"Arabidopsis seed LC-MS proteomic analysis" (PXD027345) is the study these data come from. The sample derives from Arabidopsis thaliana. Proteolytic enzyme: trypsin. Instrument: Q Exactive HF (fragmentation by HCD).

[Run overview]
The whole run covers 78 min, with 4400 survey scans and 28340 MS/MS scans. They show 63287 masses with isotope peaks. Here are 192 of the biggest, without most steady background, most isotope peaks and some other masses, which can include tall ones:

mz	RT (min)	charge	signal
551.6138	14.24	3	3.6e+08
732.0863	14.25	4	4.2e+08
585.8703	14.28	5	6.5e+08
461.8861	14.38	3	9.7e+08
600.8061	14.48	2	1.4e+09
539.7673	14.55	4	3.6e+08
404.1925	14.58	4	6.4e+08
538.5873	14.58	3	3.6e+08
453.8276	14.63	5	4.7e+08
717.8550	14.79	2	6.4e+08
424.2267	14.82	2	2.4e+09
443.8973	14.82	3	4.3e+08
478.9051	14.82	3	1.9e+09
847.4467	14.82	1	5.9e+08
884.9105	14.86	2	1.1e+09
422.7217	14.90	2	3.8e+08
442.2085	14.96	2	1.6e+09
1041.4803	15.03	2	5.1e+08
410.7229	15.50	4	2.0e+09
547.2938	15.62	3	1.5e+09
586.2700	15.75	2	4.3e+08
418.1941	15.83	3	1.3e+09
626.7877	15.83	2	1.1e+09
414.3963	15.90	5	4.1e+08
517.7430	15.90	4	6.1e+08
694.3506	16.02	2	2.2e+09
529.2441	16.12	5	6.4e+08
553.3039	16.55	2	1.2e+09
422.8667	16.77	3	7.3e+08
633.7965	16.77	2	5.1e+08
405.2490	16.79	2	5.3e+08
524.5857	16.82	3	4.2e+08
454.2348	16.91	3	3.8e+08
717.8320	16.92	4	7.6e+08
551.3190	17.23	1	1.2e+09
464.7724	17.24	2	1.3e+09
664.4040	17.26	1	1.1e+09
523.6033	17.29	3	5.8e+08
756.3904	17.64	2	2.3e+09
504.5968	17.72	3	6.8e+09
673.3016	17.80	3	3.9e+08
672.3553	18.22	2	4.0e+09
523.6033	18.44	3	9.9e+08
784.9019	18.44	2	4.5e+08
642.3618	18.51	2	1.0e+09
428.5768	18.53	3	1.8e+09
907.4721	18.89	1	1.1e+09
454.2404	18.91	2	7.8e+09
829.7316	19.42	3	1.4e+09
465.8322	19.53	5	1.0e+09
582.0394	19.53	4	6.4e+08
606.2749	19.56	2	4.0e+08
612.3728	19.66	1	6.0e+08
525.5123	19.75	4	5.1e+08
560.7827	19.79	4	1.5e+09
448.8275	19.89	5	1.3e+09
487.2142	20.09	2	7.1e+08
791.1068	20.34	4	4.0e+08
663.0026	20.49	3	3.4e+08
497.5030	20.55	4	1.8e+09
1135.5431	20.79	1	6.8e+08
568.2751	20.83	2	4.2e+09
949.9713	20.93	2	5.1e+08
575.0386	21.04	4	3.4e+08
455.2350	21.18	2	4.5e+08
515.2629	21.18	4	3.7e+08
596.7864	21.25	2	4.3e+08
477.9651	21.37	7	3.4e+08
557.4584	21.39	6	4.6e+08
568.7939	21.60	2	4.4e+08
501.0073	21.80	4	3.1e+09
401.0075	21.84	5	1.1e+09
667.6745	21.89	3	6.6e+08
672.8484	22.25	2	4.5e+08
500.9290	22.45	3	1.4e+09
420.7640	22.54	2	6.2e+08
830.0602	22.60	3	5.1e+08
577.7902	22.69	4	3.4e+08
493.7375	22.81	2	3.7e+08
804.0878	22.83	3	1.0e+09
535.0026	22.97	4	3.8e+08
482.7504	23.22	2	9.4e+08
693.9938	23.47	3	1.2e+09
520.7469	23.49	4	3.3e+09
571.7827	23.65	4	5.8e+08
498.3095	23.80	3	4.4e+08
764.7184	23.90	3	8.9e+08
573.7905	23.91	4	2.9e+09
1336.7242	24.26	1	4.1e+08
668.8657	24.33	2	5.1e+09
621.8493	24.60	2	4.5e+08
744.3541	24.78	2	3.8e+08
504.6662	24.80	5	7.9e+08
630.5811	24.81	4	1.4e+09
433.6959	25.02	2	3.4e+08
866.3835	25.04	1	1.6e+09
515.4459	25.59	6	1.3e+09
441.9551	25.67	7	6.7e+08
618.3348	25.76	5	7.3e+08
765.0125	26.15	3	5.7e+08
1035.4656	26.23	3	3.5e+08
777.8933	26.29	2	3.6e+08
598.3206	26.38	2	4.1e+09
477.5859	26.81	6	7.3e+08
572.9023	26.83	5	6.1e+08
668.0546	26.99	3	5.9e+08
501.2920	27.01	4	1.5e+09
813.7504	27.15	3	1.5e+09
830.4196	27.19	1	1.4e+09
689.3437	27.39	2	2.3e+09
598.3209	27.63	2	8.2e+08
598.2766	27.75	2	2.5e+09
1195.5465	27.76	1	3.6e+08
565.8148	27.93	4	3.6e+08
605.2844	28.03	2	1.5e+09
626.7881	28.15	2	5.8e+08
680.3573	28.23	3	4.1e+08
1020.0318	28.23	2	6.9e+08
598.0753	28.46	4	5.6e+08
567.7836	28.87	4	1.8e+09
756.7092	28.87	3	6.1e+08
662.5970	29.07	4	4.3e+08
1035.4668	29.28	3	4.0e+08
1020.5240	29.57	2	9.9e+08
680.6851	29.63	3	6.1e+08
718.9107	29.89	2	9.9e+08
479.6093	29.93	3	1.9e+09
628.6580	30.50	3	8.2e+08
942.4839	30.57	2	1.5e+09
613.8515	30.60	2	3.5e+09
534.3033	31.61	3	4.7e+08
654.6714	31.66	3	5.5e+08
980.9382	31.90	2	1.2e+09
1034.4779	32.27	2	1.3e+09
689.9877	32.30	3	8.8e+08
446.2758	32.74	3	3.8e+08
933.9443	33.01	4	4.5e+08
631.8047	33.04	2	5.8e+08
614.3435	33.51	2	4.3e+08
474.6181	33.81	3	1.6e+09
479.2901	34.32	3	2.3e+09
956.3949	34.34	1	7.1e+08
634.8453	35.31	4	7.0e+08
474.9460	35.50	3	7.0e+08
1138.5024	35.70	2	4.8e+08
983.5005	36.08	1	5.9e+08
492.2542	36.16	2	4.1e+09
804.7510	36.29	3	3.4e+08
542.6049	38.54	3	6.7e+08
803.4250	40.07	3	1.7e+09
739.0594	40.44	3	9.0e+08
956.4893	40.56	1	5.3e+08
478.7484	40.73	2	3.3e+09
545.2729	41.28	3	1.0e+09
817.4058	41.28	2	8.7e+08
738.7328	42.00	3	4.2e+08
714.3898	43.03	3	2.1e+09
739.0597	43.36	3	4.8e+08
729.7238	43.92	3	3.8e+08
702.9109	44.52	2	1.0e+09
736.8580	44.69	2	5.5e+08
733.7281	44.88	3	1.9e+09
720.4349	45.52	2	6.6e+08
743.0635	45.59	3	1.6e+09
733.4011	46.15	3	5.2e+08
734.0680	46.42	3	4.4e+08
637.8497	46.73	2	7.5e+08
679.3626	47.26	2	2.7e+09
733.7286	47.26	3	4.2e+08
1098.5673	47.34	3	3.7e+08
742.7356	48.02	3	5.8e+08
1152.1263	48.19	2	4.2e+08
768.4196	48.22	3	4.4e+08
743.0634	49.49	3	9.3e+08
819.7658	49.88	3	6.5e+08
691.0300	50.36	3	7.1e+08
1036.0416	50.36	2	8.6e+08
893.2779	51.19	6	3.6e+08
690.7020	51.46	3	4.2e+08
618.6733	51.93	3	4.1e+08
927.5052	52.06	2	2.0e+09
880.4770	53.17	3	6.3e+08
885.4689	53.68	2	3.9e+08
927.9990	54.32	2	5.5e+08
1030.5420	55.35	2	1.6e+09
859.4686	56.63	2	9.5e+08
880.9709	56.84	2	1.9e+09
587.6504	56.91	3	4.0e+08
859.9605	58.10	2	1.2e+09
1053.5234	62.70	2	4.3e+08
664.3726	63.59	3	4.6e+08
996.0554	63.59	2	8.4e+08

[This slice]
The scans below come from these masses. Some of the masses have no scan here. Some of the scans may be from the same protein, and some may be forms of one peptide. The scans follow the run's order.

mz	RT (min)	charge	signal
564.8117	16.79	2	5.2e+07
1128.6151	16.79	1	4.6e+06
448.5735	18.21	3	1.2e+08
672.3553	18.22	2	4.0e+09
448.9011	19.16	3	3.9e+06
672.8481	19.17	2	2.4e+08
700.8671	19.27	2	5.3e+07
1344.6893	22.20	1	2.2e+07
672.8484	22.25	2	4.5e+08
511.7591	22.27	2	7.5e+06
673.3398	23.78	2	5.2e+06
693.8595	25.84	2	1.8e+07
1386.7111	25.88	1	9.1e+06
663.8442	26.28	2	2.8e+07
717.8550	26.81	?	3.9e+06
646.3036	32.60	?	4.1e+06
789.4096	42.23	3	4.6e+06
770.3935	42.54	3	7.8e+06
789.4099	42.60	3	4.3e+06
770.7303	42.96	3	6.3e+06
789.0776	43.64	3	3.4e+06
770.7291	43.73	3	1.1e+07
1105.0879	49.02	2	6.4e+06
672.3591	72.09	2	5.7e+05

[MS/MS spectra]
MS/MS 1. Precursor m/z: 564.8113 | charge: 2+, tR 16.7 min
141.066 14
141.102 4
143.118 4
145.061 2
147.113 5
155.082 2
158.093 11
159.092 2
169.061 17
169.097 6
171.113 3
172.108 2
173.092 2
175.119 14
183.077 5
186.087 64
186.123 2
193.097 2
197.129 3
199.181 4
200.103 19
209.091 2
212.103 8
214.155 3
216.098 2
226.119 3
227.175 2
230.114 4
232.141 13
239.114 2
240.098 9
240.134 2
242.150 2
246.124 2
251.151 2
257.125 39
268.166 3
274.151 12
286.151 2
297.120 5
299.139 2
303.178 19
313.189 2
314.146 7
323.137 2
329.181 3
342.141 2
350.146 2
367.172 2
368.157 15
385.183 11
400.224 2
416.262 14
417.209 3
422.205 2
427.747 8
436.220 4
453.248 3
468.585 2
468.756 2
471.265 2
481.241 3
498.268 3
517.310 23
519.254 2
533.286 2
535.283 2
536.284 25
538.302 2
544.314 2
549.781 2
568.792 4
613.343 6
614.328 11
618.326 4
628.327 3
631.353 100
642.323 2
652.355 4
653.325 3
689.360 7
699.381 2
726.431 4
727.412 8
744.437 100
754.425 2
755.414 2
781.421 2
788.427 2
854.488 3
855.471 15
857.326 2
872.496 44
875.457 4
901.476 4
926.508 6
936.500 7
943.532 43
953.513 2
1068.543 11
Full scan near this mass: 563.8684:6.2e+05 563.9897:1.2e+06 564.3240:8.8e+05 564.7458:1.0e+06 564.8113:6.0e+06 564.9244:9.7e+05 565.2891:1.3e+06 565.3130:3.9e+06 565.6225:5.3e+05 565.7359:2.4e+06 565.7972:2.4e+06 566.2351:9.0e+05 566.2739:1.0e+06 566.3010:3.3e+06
Peak assignments: 158.093 [a2], 169.061 [b2-NH3], 172.108 [internal AQ-CO], 175.119 [y1], 186.087 [b2], 200.103 [internal AQ], 214.155 [internal QI-CO], 216.098 [internal NT], 232.141 [y2], 239.114 [b3-H2O], 240.098 [b3-NH3], 242.150 [internal QI], 257.125 [b3], 286.151 [y3-NH3], 303.178 [y3], 313.189 [internal AQI], 314.146 [internal NAQ], 329.181 [internal INT], 367.172 [b4-H2O], 368.157 [b4-NH3], 385.183 [b4], 416.262 [y4], 427.747 [y8-H2O++], 481.241 [b5-NH3], 498.268 [b5], 517.310 [y5], 613.343 [y6-H2O], 614.328 [y6-NH3], 631.353 [y6], 726.431 [y7-H2O], 727.412 [y7-NH3], 744.437 [y7], 854.488 [y8-H2O], 855.471 [y8-NH3], 872.496 [y8], 926.508 [y9-NH3], 943.532 [y9]
Candidates, best first:
1. ANAQINTLAGR - 0.99

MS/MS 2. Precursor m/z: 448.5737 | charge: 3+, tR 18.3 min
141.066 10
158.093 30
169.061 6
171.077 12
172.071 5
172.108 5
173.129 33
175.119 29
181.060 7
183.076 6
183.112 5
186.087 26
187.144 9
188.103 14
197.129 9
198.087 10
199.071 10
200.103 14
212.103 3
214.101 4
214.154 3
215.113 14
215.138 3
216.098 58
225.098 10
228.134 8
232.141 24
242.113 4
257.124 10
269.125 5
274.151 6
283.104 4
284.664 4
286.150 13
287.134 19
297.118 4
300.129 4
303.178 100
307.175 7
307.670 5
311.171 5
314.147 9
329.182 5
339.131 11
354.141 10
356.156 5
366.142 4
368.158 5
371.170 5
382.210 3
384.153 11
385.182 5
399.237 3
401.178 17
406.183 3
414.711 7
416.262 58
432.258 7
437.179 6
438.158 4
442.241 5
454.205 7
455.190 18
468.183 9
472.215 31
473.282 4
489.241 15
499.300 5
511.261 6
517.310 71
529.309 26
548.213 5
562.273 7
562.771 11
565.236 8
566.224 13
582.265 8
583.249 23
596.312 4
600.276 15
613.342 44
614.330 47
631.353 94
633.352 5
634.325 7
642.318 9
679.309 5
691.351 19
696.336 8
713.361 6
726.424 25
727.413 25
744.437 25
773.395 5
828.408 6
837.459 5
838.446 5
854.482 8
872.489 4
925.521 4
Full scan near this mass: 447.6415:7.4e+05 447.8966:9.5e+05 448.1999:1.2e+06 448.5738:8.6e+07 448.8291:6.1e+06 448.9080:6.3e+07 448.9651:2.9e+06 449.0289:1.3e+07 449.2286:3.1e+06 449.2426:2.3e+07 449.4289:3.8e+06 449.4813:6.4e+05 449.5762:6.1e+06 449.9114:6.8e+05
Compared with scan 1, the neutral mass is about 215.09 Da heavier. Recurring here: scan 1's y1, y2, y3, y4, y5, y6, y7 and y8. Moved by the same mass: that scan's b2 to 401.178 (b4 here), b3 to 472.215 (b5 here), b4 to 600.276 (b6 here), b5 to 713.361 (b7 here).
Peak assignments: 158.093 [y1-NH3], 172.108 [internal AQ-CO], 175.119 [y1], 186.087 [internal NA], 187.144 [internal TL-CO], 188.103 [a2], 197.129 [internal TL-H2O], 198.087 [b2-H2O], 199.071 [b2-NH3], 200.103 [internal AQ], 215.113 [y2-NH3], 215.138 [internal TL], 216.098 [b2], 228.134 [internal IN], 232.141 [y2], 257.124 [internal ANA], 269.125 [b3-H2O], 286.150 [y3-NH3], 287.134 [b3], 300.129 [internal NAN], 303.178 [y3], 307.175 [y6-H2O++], 307.670 [y6-NH3++], 311.171 [internal INT-H2O], 314.147 [internal NAQ], 329.182 [internal INT], 371.170 [internal NANA], 384.153 [b4-NH3], 385.182 [internal ANAQ], 399.237 [y4-NH3], 401.178 [b4], 416.262 [y4], 454.205 [b5-H2O], 455.190 [b5-NH3], 472.215 [b5], 499.300 [y5-H2O], 517.310 [y5], 582.265 [b6-H2O], 583.249 [b6-NH3], 600.276 [b6], 613.342 [y6-H2O], 614.330 [y6-NH3], 631.353 [y6], 696.336 [b7-NH3], 713.361 [b7], 726.424 [y7-H2O], 727.413 [y7-NH3], 744.437 [y7], 854.482 [y8-H2O], 872.489 [y8], 925.521 [y9-H2O]
Candidates, best first:
1. TNANAQINTLAGR - 0.99

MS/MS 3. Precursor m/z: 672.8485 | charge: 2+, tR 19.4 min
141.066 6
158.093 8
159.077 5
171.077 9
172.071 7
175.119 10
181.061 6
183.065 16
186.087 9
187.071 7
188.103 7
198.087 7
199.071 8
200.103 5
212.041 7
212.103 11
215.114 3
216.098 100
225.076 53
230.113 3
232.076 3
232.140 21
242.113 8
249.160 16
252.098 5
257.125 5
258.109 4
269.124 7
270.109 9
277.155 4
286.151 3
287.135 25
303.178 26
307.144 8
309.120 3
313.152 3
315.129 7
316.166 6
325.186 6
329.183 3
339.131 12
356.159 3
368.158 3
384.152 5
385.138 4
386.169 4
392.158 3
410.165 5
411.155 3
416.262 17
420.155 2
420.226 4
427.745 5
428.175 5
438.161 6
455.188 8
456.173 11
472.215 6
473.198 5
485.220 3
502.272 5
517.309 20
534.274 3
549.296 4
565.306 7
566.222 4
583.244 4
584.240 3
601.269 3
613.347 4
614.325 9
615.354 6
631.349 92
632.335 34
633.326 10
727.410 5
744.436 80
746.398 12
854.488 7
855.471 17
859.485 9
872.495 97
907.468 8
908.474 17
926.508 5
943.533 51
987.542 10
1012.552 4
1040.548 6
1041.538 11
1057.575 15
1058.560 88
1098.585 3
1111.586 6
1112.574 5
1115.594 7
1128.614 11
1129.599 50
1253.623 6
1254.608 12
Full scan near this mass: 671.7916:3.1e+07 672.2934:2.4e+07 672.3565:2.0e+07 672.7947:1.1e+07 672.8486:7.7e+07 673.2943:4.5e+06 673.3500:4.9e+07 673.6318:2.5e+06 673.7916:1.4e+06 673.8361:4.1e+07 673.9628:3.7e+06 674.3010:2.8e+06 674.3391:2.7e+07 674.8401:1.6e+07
Against scan 2, this peptide measures about 0.98 Da heavier. Shared peaks include scan 2's y1, y2, y3, y4, y5, y6, y7 and y8. Moved by the same mass: that scan's b5 to 473.198.
Peak assignments: 158.093 [y1-NH3], 159.077 [internal AN(deam)-CO], 175.119 [y1], 186.087 [internal NA], 187.071 [internal AN(deam)], 188.103 [a2], 198.087 [b2-H2O], 199.071 [b2-NH3], 200.103 [internal AQ], 215.114 [y2-NH3], 216.098 [b2], 232.140 [y2], 258.109 [internal AN(deam)A], 269.124 [b3-H2O], 270.109 [b3-NH3], 286.151 [y3-NH3], 287.135 [b3], 303.178 [y3], 315.129 [internal N(deam)AQ], 329.183 [internal INT], 384.152 [b4-H2O], 385.138 [b4-NH3], 386.169 [internal AN(deam)AQ], 416.262 [y4], 427.745 [y8-H2O++], 455.188 [b5-H2O], 456.173 [b5-NH3], 473.198 [b5], 517.309 [y5], 565.306 [y11++], 583.244 [b6-H2O], 613.347 [y6-H2O], 614.325 [y6-NH3], 631.349 [y6], 727.410 [y7-NH3], 744.436 [y7], 854.488 [y8-H2O], 855.471 [y8-NH3], 872.495 [y8], 926.508 [y9-NH3], 943.533 [y9], 1040.548 [y10-H2O], 1041.538 [y10-NH3], 1058.560 [y10], 1111.586 [y11-H2O], 1112.574 [y11-NH3], 1129.599 [y11]
Candidates, best first:
1. TNAN(deam)AQINTLAGR - 0.99

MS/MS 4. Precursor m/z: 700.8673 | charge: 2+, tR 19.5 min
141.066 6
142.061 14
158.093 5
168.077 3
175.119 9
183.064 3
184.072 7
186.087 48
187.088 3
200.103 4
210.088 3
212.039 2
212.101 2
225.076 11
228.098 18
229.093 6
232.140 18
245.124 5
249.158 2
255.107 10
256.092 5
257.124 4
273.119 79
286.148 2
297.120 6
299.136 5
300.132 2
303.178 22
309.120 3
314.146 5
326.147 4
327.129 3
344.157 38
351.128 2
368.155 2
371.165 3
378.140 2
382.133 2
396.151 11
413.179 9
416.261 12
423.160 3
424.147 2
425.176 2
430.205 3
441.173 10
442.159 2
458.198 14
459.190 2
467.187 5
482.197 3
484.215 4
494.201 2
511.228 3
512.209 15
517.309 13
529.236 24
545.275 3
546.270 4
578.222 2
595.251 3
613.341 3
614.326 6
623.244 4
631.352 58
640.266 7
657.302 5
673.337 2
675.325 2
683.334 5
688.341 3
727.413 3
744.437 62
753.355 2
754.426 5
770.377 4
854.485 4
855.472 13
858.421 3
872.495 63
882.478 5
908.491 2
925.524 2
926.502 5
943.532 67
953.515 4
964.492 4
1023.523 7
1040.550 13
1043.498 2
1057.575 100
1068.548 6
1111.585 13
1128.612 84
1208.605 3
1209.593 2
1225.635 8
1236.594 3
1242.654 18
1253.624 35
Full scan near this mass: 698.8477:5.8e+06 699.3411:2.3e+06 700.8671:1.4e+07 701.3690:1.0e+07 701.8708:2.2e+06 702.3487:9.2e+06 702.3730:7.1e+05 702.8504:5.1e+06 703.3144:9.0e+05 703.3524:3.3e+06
Peak assignments: 158.093 [y1-NH3], 175.119 [y1], 186.087 [internal NA], 200.103 [internal AQ], 232.140 [y2], 245.124 [a2], 255.107 [b2-H2O], 256.092 [b2-NH3], 257.124 [internal ANA], 273.119 [b2], 286.148 [y3-NH3], 300.132 [internal NAN], 303.178 [y3], 314.146 [internal NAQ], 326.147 [b3-H2O], 327.129 [b3-NH3], 344.157 [b3], 371.165 [internal NANA], 416.261 [y4], 430.205 [a4], 441.173 [b4-NH3], 458.198 [b4], 511.228 [b5-H2O], 512.209 [b5-NH3], 517.309 [y5], 529.236 [b5], 613.341 [y6-H2O], 614.326 [y6-NH3], 631.352 [y6], 640.266 [b6-NH3], 727.413 [y7-NH3], 744.437 [y7], 753.355 [b7-NH3], 770.377 [b7], 854.485 [y8-H2O], 855.472 [y8-NH3], 872.495 [y8], 925.524 [y9-H2O], 926.502 [y9-NH3], 943.532 [y9], 1040.550 [y10-NH3], 1057.575 [y10], 1111.585 [y11-NH3], 1128.612 [y11], 1208.605 [b12-H2O], 1209.593 [b12-NH3], 1225.635 [y12-NH3], 1242.654 [y12]
Candidates, best first:
1. (cam)-TNANAQINTLAGR - 0.40

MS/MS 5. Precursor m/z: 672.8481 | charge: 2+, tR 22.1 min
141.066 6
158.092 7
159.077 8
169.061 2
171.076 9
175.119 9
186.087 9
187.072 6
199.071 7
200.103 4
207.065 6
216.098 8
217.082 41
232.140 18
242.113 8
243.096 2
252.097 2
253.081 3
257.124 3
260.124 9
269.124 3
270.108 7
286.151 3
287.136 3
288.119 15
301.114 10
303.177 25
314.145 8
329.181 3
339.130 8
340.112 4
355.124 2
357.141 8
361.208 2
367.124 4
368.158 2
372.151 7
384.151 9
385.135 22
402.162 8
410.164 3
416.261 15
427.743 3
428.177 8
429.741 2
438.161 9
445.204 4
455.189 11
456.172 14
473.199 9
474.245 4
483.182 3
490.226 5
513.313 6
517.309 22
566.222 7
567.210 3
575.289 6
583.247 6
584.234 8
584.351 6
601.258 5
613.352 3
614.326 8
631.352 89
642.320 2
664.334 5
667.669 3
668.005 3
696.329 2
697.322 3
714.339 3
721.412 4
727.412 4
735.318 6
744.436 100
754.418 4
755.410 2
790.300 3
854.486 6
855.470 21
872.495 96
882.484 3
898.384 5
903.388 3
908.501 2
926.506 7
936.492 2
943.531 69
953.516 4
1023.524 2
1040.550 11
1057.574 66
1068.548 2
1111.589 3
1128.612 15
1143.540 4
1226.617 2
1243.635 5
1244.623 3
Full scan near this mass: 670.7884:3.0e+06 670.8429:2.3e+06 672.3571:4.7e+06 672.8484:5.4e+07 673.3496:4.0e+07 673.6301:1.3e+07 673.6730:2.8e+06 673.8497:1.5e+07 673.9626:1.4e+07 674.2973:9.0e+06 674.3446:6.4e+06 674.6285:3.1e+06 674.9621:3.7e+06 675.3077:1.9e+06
The same precursor as scan 3, but 3 min later. A modification may sit on another residue here, which would move the fragments between the two sites. Shared peaks include that scan's y2, y3, y4, y5, y6, y7, y8 and y9.
Peak assignments: 158.092 [y1-NH3], 159.077 [internal N(deam)A-CO], 175.119 [y1], 186.087 [internal AN], 187.072 [internal N(deam)A], 199.071 [b2-H2O], 200.103 [internal AQ], 216.098 [internal NT], 217.082 [b2], 232.140 [y2], 257.124 [internal ANA], 260.124 [a3], 270.108 [b3-H2O], 286.151 [y3-NH3], 288.119 [b3], 301.114 [internal N(deam)AN], 303.177 [y3], 314.145 [internal NAQ], 329.181 [internal INT], 372.151 [internal N(deam)ANA], 384.151 [b4-H2O], 385.135 [b4-NH3], 402.162 [b4], 416.261 [y4], 427.743 [y8-H2O++], 445.204 [a5], 455.189 [b5-H2O], 456.172 [b5-NH3], 473.199 [b5], 517.309 [y5], 583.247 [b6-H2O], 584.234 [b6-NH3], 601.258 [b6], 614.326 [y6-NH3], 631.352 [y6], 664.334 [p-NH3++], 696.329 [b7-H2O], 714.339 [b7], 727.412 [y7-NH3], 744.436 [y7], 854.486 [y8-H2O], 855.470 [y8-NH3], 872.495 [y8], 926.506 [y9-NH3], 943.531 [y9], 1040.550 [y10-NH3], 1057.574 [y10], 1111.589 [y11-NH3], 1128.612 [y11], 1226.617 [y12-NH3], 1243.635 [y12]
Candidates, best first:
1. TN(deam)ANAQINTLAGR - 0.99

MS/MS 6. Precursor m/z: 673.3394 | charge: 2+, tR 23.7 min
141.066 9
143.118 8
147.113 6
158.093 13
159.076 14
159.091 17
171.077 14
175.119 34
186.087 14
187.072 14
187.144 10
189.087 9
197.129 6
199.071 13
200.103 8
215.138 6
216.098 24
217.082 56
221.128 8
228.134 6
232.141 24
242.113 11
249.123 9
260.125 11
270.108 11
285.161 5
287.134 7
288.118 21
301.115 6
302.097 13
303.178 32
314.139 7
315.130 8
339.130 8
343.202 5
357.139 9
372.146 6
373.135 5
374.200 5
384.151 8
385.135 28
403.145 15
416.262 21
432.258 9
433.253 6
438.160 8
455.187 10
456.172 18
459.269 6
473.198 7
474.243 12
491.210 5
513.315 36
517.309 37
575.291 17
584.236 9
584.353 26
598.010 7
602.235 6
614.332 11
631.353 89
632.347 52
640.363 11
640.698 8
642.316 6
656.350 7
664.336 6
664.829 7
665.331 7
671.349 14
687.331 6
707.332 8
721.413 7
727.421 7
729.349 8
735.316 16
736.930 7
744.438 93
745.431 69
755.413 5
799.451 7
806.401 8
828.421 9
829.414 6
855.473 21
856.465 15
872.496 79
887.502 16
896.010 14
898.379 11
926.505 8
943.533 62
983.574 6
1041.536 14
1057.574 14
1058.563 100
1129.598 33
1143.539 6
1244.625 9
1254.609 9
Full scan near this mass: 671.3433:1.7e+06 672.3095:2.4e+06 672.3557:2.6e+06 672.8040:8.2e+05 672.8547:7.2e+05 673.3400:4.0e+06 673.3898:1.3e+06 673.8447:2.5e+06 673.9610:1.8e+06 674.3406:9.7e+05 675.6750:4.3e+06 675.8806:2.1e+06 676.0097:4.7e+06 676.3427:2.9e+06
Relative to scan 3, this peptide measures about 0.98 Da heavier. Recurring here: scan 3's y4, y5, y6, y7, y8, y9, y10 and y11. Moved by the same mass: scan 3's b2 to 217.082, b3 to 288.118.
Peak assignments: 158.093 [y1-NH3], 159.076 [internal N(deam)A-CO], 175.119 [y1], 187.072 [internal N(deam)A], 187.144 [internal TL-CO], 189.087 [a2], 197.129 [internal TL-H2O], 199.071 [b2-H2O], 200.103 [internal AQ], 215.138 [internal TL], 216.098 [internal NT], 217.082 [b2], 228.134 [internal IN], 232.141 [y2], 260.125 [a3], 270.108 [b3-H2O], 288.118 [b3], 302.097 [internal N(deam)AN(deam)], 303.178 [y3], 315.130 [internal N(deam)AQ], 373.135 [internal N(deam)AN(deam)A], 385.135 [b4-H2O], 403.145 [b4], 416.262 [y4], 456.172 [b5-H2O], 517.309 [y5], 584.236 [b6-H2O], 614.332 [y6-NH3], 631.353 [y6], 664.336 [p-H2O++], 664.829 [p-NH3++], 665.331 [p-NH3++ iso1], 744.438 [y7], 855.473 [y8-NH3], 872.496 [y8], 926.505 [y9-NH3], 943.533 [y9], 1041.536 [y10-NH3], 1058.563 [y10], 1129.598 [y11], 1244.625 [y12]
Candidates, best first:
1. TN(deam)AN(deam)AQINTLAGR - 0.98

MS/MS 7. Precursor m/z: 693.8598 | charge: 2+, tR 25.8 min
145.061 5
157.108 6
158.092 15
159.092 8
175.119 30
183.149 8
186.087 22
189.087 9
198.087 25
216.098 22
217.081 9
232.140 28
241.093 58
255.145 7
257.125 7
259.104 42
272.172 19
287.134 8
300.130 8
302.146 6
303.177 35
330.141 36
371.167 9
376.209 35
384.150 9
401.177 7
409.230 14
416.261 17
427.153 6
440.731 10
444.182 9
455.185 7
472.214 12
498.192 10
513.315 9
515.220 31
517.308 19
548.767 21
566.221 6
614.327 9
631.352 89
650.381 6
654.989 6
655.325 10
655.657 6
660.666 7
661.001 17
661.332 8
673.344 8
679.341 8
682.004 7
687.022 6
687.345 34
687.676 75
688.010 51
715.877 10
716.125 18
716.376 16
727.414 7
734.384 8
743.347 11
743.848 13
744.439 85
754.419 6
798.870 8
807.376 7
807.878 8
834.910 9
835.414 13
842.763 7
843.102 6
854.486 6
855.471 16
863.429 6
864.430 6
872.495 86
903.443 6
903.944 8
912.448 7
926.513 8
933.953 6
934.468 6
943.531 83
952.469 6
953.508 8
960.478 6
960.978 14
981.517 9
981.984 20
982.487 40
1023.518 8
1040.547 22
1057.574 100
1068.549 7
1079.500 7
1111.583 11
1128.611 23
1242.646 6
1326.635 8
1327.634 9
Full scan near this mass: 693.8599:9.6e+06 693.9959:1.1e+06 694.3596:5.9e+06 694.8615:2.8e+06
Compared with scan 2, this peptide measures about 43.01 Da heavier. Recurring here: that scan's y1, y2, y3, y4, y5, y6, y7 and y8. Moved by the same mass: that scan's b2 to 259.104, b3 to 330.141, b4 to 444.182, b5 to 515.220.
Peak assignments: 145.061 [b1], 157.108 [y1-H2O], 158.092 [y1-NH3], 175.119 [y1], 186.087 [internal NA], 198.087 [internal NT-H2O], 216.098 [internal NT], 232.140 [y2], 241.093 [b2-H2O], 257.125 [internal ANA], 259.104 [b2], 300.130 [internal NAN], 302.146 [a3], 303.177 [y3], 330.141 [b3], 371.167 [internal NANA], 416.261 [y4], 427.153 [b4-NH3], 444.182 [b4], 498.192 [b5-NH3], 515.220 [b5], 517.308 [y5], 614.327 [y6-NH3], 631.352 [y6], 727.414 [y7-NH3], 744.439 [y7], 854.486 [y8-H2O], 855.471 [y8-NH3], 872.495 [y8], 926.513 [y9-NH3], 943.531 [y9], 1040.547 [y10-NH3], 1057.574 [y10], 1111.583 [y11-NH3], 1128.611 [y11], 1242.646 [y12]
Candidates, best first:
1. (carb)-TNANAQINTLAGR - 0.90

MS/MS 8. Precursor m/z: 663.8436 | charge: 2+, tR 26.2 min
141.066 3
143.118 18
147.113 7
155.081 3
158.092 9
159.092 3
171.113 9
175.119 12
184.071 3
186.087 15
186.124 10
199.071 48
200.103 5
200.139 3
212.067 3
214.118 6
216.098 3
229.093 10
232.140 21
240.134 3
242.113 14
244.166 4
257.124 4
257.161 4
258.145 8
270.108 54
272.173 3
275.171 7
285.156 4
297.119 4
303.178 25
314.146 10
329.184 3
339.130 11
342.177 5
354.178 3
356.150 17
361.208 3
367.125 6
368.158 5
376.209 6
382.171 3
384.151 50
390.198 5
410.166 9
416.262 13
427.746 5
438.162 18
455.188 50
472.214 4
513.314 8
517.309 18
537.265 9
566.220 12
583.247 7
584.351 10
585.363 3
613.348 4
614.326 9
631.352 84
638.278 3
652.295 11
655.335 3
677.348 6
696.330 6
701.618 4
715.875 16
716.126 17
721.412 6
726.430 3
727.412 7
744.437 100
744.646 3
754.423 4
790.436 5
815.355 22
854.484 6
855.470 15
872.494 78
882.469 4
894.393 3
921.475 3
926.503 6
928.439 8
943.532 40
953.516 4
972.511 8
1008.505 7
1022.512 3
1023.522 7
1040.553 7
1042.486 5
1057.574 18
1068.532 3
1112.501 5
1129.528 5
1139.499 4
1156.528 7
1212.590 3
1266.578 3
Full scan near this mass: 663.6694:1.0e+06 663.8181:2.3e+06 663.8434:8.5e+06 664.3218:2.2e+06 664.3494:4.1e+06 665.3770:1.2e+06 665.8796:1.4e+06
Against scan 2, the neutral mass is about 17.03 Da lighter. Shared peaks include that scan's y1, y2, y3, y4, y5, y6, y7 and y8. Shifted by that mass: that scan's b2 to 199.071, b3 to 270.108, b4 to 384.151, b5 to 455.188, b6 to 583.247.
Peak assignments: 158.092 [y1-NH3], 175.119 [y1], 186.087 [internal AN], 199.071 [b2], 200.103 [internal AQ], 216.098 [internal NT], 232.140 [y2], 242.113 [a3], 257.124 [internal ANA], 270.108 [b3], 303.178 [y3], 314.146 [internal NAQ], 329.184 [internal INT], 367.125 [b4-NH3], 384.151 [b4], 416.262 [y4], 427.746 [y8-H2O++], 438.162 [b5-NH3], 455.188 [b5], 517.309 [y5], 566.220 [b6-NH3], 583.247 [b6], 613.348 [y6-H2O], 614.326 [y6-NH3], 631.352 [y6], 696.330 [b7], 726.430 [y7-H2O], 727.412 [y7-NH3], 744.437 [y7], 854.484 [y8-H2O], 855.470 [y8-NH3], 872.494 [y8], 894.393 [b9-NH3], 926.503 [y9-NH3], 943.532 [y9], 1040.553 [y10-NH3], 1057.574 [y10]
Candidates, best first:
1. TN(-nh3)ANAQINTLAGR - 0.70

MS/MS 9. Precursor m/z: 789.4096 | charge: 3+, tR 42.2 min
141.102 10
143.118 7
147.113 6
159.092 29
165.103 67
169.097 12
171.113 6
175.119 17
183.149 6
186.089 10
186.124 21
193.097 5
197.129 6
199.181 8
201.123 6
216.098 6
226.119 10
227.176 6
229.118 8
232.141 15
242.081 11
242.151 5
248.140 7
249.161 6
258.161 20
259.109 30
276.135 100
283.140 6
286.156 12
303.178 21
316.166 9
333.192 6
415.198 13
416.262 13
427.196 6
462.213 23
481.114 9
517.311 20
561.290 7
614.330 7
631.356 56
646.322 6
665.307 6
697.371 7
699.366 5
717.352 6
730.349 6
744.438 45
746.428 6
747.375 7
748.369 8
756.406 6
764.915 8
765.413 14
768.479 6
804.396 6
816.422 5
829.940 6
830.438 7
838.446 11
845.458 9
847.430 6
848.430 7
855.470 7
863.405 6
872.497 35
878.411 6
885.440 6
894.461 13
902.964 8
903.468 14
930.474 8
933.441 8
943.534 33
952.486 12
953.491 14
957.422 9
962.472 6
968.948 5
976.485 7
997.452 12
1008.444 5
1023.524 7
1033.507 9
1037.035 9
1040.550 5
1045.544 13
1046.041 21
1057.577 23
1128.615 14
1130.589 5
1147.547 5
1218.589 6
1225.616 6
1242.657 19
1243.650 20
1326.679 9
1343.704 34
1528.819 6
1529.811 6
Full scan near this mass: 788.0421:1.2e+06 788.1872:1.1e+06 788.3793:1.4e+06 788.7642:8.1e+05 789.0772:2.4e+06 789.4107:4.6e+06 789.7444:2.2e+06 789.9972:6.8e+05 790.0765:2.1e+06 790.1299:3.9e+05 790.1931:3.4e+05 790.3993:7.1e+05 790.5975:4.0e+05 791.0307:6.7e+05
Compared with scan 2, the neutral mass is about 1022.51 Da heavier. Recurring here: scan 2's y1, y2, y3, y4, y5, y6, y7 and y8.
Peak assignments: 159.092 [Imm-W], 175.119 [y1], 186.089 [internal NA], 201.123 [internal VE-CO], 216.098 [internal TN], 229.118 [internal VE], 232.141 [y2], 242.151 [internal QI], 248.140 [a2], 258.161 [internal WV-CO], 259.109 [b2-NH3], 276.135 [b2], 286.156 [internal WV], 303.178 [y3], 415.198 [internal WVE], 416.262 [y4], 462.213 [b3], 517.311 [y5], 614.330 [y6-NH3], 631.356 [y6], 744.438 [y7], 756.406 [y14-H2O++], 765.413 [y14++], 829.940 [y15-H2O++], 830.438 [y15-H2O++ iso1], 855.470 [y8-NH3], 872.497 [y8], 894.461 [y16-H2O++], 903.468 [y16++], 943.534 [y9], 1037.035 [y18-H2O++], 1040.550 [y10-NH3], 1046.041 [y18++], 1057.577 [y10], 1128.615 [y11], 1242.657 [y12], 1243.650 [y12 iso1], 1326.679 [y13-NH3], 1343.704 [y13], 1529.811 [y14]
Candidates, best first:
1. FQWVEFK(cm)TNANAQINTLAGR - 0.75

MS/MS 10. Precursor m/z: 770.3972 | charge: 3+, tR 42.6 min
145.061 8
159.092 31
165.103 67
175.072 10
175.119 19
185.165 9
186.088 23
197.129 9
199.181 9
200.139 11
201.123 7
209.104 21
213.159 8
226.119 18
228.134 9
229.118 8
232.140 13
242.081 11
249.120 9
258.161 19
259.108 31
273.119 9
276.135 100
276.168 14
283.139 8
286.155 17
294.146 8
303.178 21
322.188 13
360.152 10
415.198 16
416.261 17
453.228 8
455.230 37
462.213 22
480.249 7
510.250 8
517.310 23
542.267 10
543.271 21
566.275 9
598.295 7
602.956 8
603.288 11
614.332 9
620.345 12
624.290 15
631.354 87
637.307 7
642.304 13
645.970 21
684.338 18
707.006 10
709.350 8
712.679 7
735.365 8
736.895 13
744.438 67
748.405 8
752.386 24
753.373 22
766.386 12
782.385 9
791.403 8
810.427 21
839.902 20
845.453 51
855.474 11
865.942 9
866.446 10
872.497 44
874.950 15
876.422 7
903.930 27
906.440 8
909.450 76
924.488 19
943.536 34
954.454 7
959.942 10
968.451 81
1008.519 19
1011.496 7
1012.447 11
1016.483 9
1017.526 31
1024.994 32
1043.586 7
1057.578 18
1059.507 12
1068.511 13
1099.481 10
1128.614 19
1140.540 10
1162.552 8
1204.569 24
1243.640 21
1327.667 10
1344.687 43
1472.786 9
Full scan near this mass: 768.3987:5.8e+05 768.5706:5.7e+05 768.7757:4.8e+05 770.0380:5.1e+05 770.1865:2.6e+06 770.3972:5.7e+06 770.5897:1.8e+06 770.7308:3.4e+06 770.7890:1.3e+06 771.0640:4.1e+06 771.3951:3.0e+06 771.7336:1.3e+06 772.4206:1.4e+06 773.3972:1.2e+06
Against scan 6, this peptide measures about 963.51 Da heavier. Recurring here: scan 6's y2, y3, y4, y5, y6, y7, y8 and y9.
Peak assignments: 159.092 [Imm-W], 175.119 [y1], 186.088 [internal AN], 200.139 [internal IN-CO], 201.123 [internal VE-CO], 228.134 [internal IN], 229.118 [internal VE], 232.140 [y2], 258.161 [internal WV-CO], 259.108 [b2-NH3], 276.135 [b2], 286.155 [internal WV], 303.178 [y3], 415.198 [internal WVE], 416.261 [y4], 462.213 [b3], 517.310 [y5], 543.271 [b4-H2O], 614.332 [y6-NH3], 631.354 [y6], 736.895 [y14++], 744.438 [y7], 810.427 [y15++], 855.474 [y8-NH3], 865.942 [y16-H2O++], 866.446 [y16-NH3++], 872.497 [y8], 874.950 [y16++], 924.488 [y17++], 943.536 [y9], 1008.519 [y18-H2O++], 1017.526 [y18++], 1057.578 [y10], 1128.614 [y11], 1243.640 [y12], 1327.667 [y13-NH3], 1344.687 [y13], 1472.786 [y14]
Candidates, best first:
1. FQWVEFKTN(deam)ANAQINTLAGR - 0.98

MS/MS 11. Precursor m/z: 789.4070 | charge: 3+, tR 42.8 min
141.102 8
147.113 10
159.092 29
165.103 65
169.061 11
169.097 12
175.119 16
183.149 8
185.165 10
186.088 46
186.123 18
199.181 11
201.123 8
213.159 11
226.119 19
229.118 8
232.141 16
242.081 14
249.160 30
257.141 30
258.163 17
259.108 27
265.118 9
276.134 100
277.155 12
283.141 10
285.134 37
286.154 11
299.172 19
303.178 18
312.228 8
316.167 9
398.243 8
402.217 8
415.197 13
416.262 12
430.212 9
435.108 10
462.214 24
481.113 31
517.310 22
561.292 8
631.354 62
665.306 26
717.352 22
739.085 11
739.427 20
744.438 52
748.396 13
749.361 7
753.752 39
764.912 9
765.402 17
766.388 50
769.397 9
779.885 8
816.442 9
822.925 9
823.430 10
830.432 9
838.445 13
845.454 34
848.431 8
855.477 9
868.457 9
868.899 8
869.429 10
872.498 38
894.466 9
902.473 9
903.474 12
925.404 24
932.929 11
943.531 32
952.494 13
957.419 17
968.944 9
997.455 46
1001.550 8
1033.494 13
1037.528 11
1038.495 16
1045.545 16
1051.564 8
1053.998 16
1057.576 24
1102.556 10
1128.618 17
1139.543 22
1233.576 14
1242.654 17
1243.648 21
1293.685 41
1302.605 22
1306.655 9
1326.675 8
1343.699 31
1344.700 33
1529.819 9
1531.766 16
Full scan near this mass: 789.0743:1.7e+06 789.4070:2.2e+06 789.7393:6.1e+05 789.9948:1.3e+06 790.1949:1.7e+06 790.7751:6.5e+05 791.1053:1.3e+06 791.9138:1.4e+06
Relative to scan 10, the neutral mass is about 57.03 Da heavier. Shared peaks include that scan's y4, y5, y6, y7, y8, y9, y10 and y11. Moved by the same mass, divided by the ion's charge: scan 10's y14 to 1529.819, y14++ to 765.402.
Peak assignments: 159.092 [Imm-W], 175.119 [y1], 232.141 [y2], 259.108 [b2-NH3], 276.134 [b2], 286.154 [y3-NH3], 303.178 [y3], 415.197 [internal WVE], 416.262 [y4], 462.214 [b3], 517.310 [y5], 631.354 [y6], 744.438 [y7], 765.402 [y14++], 830.432 [y15-NH3++], 855.477 [y8-NH3], 872.498 [y8], 894.466 [y16-H2O++], 943.531 [y9], 1037.528 [y18-NH3++], 1057.576 [y10], 1128.618 [y11], 1242.654 [y12], 1243.648 [y12 iso1], 1326.675 [y13-NH3], 1343.699 [y13], 1344.700 [y13 iso1], 1529.819 [y14]
Candidates, best first:
1. FQWVEFK(cm)TNANAQINTLAGR - 0.75

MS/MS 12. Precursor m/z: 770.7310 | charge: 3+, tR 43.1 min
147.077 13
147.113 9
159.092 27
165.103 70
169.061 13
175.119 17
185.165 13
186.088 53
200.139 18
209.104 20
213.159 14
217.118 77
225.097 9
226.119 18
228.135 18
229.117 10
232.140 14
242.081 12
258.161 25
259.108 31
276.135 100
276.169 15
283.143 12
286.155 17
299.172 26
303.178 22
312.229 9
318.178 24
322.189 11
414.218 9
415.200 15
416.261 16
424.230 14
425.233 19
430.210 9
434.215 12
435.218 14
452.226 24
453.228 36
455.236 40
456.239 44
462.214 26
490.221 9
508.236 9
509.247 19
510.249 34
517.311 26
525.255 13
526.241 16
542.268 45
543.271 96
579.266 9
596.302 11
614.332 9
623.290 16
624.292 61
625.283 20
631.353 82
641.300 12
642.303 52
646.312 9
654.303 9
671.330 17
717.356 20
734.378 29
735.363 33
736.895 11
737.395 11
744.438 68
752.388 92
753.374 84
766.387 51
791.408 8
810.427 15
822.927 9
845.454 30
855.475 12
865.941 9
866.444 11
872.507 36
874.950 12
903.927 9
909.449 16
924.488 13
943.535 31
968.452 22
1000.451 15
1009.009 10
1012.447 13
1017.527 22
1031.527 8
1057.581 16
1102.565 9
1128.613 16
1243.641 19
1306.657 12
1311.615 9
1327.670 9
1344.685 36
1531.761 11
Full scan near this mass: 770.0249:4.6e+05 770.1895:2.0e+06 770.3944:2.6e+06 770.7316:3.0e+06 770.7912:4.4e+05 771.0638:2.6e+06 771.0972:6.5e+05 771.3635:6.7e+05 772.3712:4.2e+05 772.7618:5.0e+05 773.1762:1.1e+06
Peak assignments: 159.092 [Imm-W], 175.119 [y1], 232.140 [y2], 259.108 [b2-NH3], 276.135 [b2], 286.155 [y3-NH3], 303.178 [y3], 415.200 [internal WVE], 416.261 [y4], 434.215 [a3], 462.214 [b3], 517.311 [y5], 525.255 [b8-NH3++], 543.271 [b4-H2O], 614.332 [y6-NH3], 631.353 [y6], 736.895 [y14++], 737.395 [y14++ iso1], 744.438 [y7], 810.427 [y15++], 855.475 [y8-NH3], 865.941 [y16-H2O++], 866.444 [y16-NH3++], 874.950 [y16++], 924.488 [y17++], 943.535 [y9], 1009.009 [y18-NH3++], 1017.527 [y18++], 1057.581 [y10], 1128.613 [y11], 1243.641 [y12], 1327.670 [y13-NH3], 1344.685 [y13]
Candidates, best first:
1. FQWVEFKTN(deam)ANAQINTLAGR as its M+1 isotope - 0.90

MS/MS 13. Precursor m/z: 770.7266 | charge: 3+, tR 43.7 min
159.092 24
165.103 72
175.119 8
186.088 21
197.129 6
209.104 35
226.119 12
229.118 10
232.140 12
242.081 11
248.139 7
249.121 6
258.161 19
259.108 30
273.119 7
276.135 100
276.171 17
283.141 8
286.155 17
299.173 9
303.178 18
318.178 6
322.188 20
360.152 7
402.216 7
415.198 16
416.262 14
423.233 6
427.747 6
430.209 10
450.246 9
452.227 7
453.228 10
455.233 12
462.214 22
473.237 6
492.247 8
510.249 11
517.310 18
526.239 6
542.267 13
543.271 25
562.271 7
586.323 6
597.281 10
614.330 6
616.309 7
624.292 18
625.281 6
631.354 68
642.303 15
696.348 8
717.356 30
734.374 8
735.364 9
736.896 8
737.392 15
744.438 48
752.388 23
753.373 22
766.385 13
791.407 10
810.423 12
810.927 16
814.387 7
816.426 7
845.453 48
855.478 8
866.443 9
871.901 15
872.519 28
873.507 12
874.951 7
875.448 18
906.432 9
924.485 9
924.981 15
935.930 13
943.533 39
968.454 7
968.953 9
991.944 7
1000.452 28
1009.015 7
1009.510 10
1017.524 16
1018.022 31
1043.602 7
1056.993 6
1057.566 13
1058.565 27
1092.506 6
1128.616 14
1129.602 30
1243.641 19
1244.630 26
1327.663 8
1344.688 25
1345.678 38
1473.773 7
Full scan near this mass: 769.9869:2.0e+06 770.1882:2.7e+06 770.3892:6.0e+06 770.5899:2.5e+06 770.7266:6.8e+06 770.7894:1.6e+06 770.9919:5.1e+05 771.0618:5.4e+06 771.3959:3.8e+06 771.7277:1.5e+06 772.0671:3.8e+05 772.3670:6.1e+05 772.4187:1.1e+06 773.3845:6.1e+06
Relative to scan 10, the neutral mass is about 0.99 Da heavier. Shared peaks include scan 10's y1, y2, y3, y4, y5, y6, y7 and y9. Shifted by that mass: that scan's y10 to 1058.565, y11 to 1129.602, y12 to 1244.630, y13 to 1345.678, y14 to 1473.773.
Peak assignments: 159.092 [Imm-W], 175.119 [y1], 229.118 [internal VE], 232.140 [y2], 248.139 [a2], 259.108 [b2-NH3], 276.135 [b2], 276.171 [internal FK], 286.155 [y3-NH3], 303.178 [y3], 415.198 [internal WVE], 416.262 [y4], 427.747 [y8-H2O++], 462.214 [b3], 492.247 [internal FKTN(deam)], 517.310 [y5], 543.271 [b4-H2O], 562.271 [internal WVEF], 614.330 [y6-NH3], 631.354 [y6], 737.392 [y14++], 744.438 [y7], 810.927 [y15++], 855.478 [y8-NH3], 866.443 [y16-H2O++], 875.448 [y16++], 924.981 [y17++], 943.533 [y9], 1009.015 [y18-H2O++], 1009.510 [y18-NH3++], 1018.022 [y18++], 1058.565 [y10], 1129.602 [y11], 1244.630 [y12], 1327.663 [y13-H2O], 1345.678 [y13], 1473.773 [y14]
Candidates, best first:
1. FQWVEFKTN(deam)AN(deam)AQINTLAGR - 0.95

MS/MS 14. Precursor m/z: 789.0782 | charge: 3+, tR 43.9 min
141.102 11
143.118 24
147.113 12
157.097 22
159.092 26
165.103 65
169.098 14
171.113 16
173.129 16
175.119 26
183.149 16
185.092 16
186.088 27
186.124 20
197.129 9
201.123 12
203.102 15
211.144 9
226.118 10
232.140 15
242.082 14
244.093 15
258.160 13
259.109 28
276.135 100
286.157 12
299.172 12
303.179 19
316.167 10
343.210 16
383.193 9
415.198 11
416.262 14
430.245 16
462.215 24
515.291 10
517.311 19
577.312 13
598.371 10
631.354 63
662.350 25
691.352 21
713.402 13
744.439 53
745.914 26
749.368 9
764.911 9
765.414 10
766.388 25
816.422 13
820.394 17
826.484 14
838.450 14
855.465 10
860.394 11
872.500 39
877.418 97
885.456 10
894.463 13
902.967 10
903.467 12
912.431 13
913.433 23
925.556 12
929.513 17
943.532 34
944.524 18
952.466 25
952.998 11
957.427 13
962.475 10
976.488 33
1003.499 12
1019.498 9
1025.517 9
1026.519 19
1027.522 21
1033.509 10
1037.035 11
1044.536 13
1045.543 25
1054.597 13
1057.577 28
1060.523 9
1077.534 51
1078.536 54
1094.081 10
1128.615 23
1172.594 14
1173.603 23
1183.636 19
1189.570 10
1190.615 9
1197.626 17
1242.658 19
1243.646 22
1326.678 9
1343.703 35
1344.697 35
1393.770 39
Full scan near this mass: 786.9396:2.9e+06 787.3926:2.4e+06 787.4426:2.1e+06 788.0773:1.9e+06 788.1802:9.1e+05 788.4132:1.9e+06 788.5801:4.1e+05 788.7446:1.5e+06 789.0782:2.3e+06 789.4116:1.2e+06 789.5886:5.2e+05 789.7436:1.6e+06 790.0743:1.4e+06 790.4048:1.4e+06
Against scan 13, this peptide measures about 55.05 Da heavier. The peaks in common include that scan's y1, y2, y3, y4, y5, y6, y7 and y9. Shifted by that mass, divided by the ion's charge: that scan's y14++ to 764.911, y15++ to 838.450, y16++ to 902.967, y18++ to 1045.543.
Peak assignments: 159.092 [Imm-W], 175.119 [y1], 232.140 [y2], 259.109 [b2-NH3], 276.135 [b2], 303.179 [y3], 415.198 [internal WVE], 416.262 [y4], 462.215 [b3], 517.311 [y5], 631.354 [y6], 744.439 [y7], 764.911 [y14++], 765.414 [y14++ iso1], 838.450 [y15++], 855.465 [y8-NH3], 872.500 [y8], 894.463 [y16-NH3++], 902.967 [y16++], 903.467 [y16++ iso1], 943.532 [y9], 1037.035 [y18-NH3++], 1045.543 [y18++], 1057.577 [y10], 1128.615 [y11], 1242.658 [y12], 1326.678 [y13-NH3], 1343.703 [y13], 1344.697 [y13 iso1]
Candidates, best first:
1. FQWVEFK(cam)TNANAQINTLAGR - 0.90

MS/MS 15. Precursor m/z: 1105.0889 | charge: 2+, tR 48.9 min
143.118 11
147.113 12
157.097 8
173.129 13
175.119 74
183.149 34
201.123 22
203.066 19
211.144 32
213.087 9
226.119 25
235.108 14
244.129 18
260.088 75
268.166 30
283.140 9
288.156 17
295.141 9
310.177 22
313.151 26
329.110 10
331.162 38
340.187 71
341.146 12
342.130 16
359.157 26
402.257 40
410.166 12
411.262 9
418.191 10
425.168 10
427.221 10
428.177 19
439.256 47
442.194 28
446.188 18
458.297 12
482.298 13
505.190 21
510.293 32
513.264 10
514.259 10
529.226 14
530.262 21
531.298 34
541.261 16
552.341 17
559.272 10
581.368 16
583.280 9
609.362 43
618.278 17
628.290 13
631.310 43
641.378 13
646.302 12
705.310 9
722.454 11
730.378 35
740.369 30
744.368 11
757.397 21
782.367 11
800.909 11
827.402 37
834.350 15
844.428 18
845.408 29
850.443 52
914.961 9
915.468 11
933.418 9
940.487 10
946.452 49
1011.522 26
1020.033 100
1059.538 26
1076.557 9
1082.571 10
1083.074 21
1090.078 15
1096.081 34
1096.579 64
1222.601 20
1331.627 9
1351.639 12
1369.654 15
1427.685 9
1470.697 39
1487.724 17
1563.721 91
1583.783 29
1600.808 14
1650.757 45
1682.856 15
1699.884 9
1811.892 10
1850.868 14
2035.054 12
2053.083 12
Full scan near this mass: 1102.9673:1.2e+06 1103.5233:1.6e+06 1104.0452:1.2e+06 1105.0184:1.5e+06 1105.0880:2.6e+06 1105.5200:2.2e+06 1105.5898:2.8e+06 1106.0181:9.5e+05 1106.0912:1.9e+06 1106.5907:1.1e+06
Peak assignments: 143.118 [a2], 175.119 [y1], 268.166 [b3], 340.187 [internal PLE], 402.257 [y3], 427.221 [internal ISPE], 439.256 [internal PLEV], 482.298 [a5], 510.293 [b5], 531.298 [y4], 552.341 [internal PLEVI], 581.368 [a6], 583.280 [internal PEEAR], 609.362 [b6], 740.369 [y6-NH3], 744.368 [y13++], 757.397 [y6], 800.909 [y14++], 827.402 [y7-NH3], 844.428 [y7], 850.443 [y15++], 914.961 [y16++], 915.468 [y16++ iso1], 940.487 [y8-NH3], 1011.522 [y18-NH3++], 1020.033 [y18++], 1096.081 [p-H2O++], 1096.579 [p-NH3++], 1369.654 [y12-NH3], 1470.697 [y13-NH3], 1487.724 [y13], 1583.783 [y14-NH3], 1600.808 [y14], 1682.856 [y15-NH3], 1699.884 [y15], 1811.892 [y16-NH3], 2035.054 [b19]
Candidates, best first:
1. GLPLEVITN(-nh3)GFQISPEEARR - 0.50
2. GLPLEVITNGFQ(-nh3)ISPEEARR - 0.20
The fragments leave the site open.

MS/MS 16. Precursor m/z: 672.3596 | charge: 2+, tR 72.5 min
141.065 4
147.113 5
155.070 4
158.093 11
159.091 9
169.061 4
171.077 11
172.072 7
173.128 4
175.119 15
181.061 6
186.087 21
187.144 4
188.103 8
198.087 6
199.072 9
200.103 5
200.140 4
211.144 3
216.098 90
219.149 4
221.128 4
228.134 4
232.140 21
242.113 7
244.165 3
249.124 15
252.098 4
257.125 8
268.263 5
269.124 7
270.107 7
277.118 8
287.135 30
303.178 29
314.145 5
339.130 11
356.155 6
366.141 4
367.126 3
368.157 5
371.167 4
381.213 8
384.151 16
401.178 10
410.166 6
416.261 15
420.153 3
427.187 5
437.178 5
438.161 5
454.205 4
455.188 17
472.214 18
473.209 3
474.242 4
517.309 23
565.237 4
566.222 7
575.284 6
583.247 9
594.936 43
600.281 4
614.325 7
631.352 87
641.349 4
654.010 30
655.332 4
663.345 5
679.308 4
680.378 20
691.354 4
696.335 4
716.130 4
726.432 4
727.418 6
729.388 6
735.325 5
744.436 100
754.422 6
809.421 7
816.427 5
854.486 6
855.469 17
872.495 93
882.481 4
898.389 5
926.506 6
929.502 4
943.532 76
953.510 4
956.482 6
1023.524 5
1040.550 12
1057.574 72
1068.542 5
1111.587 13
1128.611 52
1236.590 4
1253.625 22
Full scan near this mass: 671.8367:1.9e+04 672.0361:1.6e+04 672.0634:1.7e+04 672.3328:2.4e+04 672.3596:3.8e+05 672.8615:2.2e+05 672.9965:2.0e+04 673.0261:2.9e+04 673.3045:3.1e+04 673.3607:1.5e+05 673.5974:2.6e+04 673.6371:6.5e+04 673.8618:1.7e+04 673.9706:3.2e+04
Same neutral mass as scan 2, in a different charge state, but 54 min later. Shared peaks include that scan's y1, y2, y3, y4, y5, y6, y7 and y8.
Peak assignments: 158.093 [y1-NH3], 175.119 [y1], 186.087 [internal NA], 188.103 [a2], 198.087 [b2-H2O], 199.072 [b2-NH3], 200.103 [internal AQ], 200.140 [internal IN-CO], 216.098 [b2], 228.134 [internal IN], 232.140 [y2], 257.125 [internal ANA], 269.124 [b3-H2O], 270.107 [b3-NH3], 287.135 [b3], 303.178 [y3], 314.145 [internal NAQ], 371.167 [internal NANA], 384.151 [b4-NH3], 401.178 [b4], 416.261 [y4], 454.205 [b5-H2O], 455.188 [b5-NH3], 472.214 [b5], 517.309 [y5], 583.247 [b6-NH3], 614.325 [y6-NH3], 631.352 [y6], 663.345 [p-H2O++], 696.335 [b7-NH3], 726.432 [y7-H2O], 744.436 [y7], 854.486 [y8-H2O], 855.469 [y8-NH3], 872.495 [y8], 926.506 [y9-NH3], 943.532 [y9], 1023.524 [b10-H2O], 1040.550 [y10-NH3], 1057.574 [y10], 1111.587 [y11-NH3], 1128.611 [y11]
Candidates, best first:
1. TNANAQINTLAGR - 0.99

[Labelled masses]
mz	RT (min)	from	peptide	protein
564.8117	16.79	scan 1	ANAQINTLAGR	CRA1
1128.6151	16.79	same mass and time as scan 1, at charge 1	ANAQINTLAGR	CRA1
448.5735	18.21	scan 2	TNANAQINTLAGR	CRA1
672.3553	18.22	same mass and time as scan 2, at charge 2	TNANAQINTLAGR	CRA1
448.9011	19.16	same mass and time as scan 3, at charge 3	TNAN(deam)AQINTLAGR	CRA1
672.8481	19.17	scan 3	TNAN(deam)AQINTLAGR	CRA1
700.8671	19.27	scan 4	(cam)-TNANAQINTLAGR (only a guess)	CRA1, if the peptide is right
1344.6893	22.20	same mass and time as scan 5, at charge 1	TN(deam)ANAQINTLAGR	CRA1
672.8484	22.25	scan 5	TN(deam)ANAQINTLAGR	CRA1
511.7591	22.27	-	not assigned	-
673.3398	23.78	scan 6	TN(deam)AN(deam)AQINTLAGR	CRA1
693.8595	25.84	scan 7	(carb)-TNANAQINTLAGR	CRA1
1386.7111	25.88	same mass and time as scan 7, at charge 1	(carb)-TNANAQINTLAGR	CRA1
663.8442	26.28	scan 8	TN(-nh3)ANAQINTLAGR (uncertain)	CRA1, if the peptide is right
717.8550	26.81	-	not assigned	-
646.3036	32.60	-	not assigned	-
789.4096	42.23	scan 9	FQWVEFK(cm)TNANAQINTLAGR (uncertain)	CRA1, if the peptide is right
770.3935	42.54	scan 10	FQWVEFKTN(deam)ANAQINTLAGR	CRA1
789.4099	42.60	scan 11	FQWVEFK(cm)TNANAQINTLAGR (uncertain)	CRA1, if the peptide is right
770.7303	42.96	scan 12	FQWVEFKTN(deam)ANAQINTLAGR as its M+1 isotope	CRA1
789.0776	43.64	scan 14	FQWVEFK(cam)TNANAQINTLAGR	CRA1
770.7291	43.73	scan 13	FQWVEFKTN(deam)AN(deam)AQINTLAGR	CRA1
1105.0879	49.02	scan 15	GLPLEVITN(-nh3)GFQISPEEARR (uncertain)	CRA1, if the peptide is right
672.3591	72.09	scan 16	TNANAQINTLAGR	CRA1

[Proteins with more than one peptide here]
- Scans 1, 2, 3, 5, 6, 7, 10, 12, 13, 14 and 16: 3 peptides of 12S seed storage protein CRA1 (CRA1, P15455). These scans cover residues 401-420 of its 472 residues. Scans 4, 8, 9, 11 and 15 may belong here too.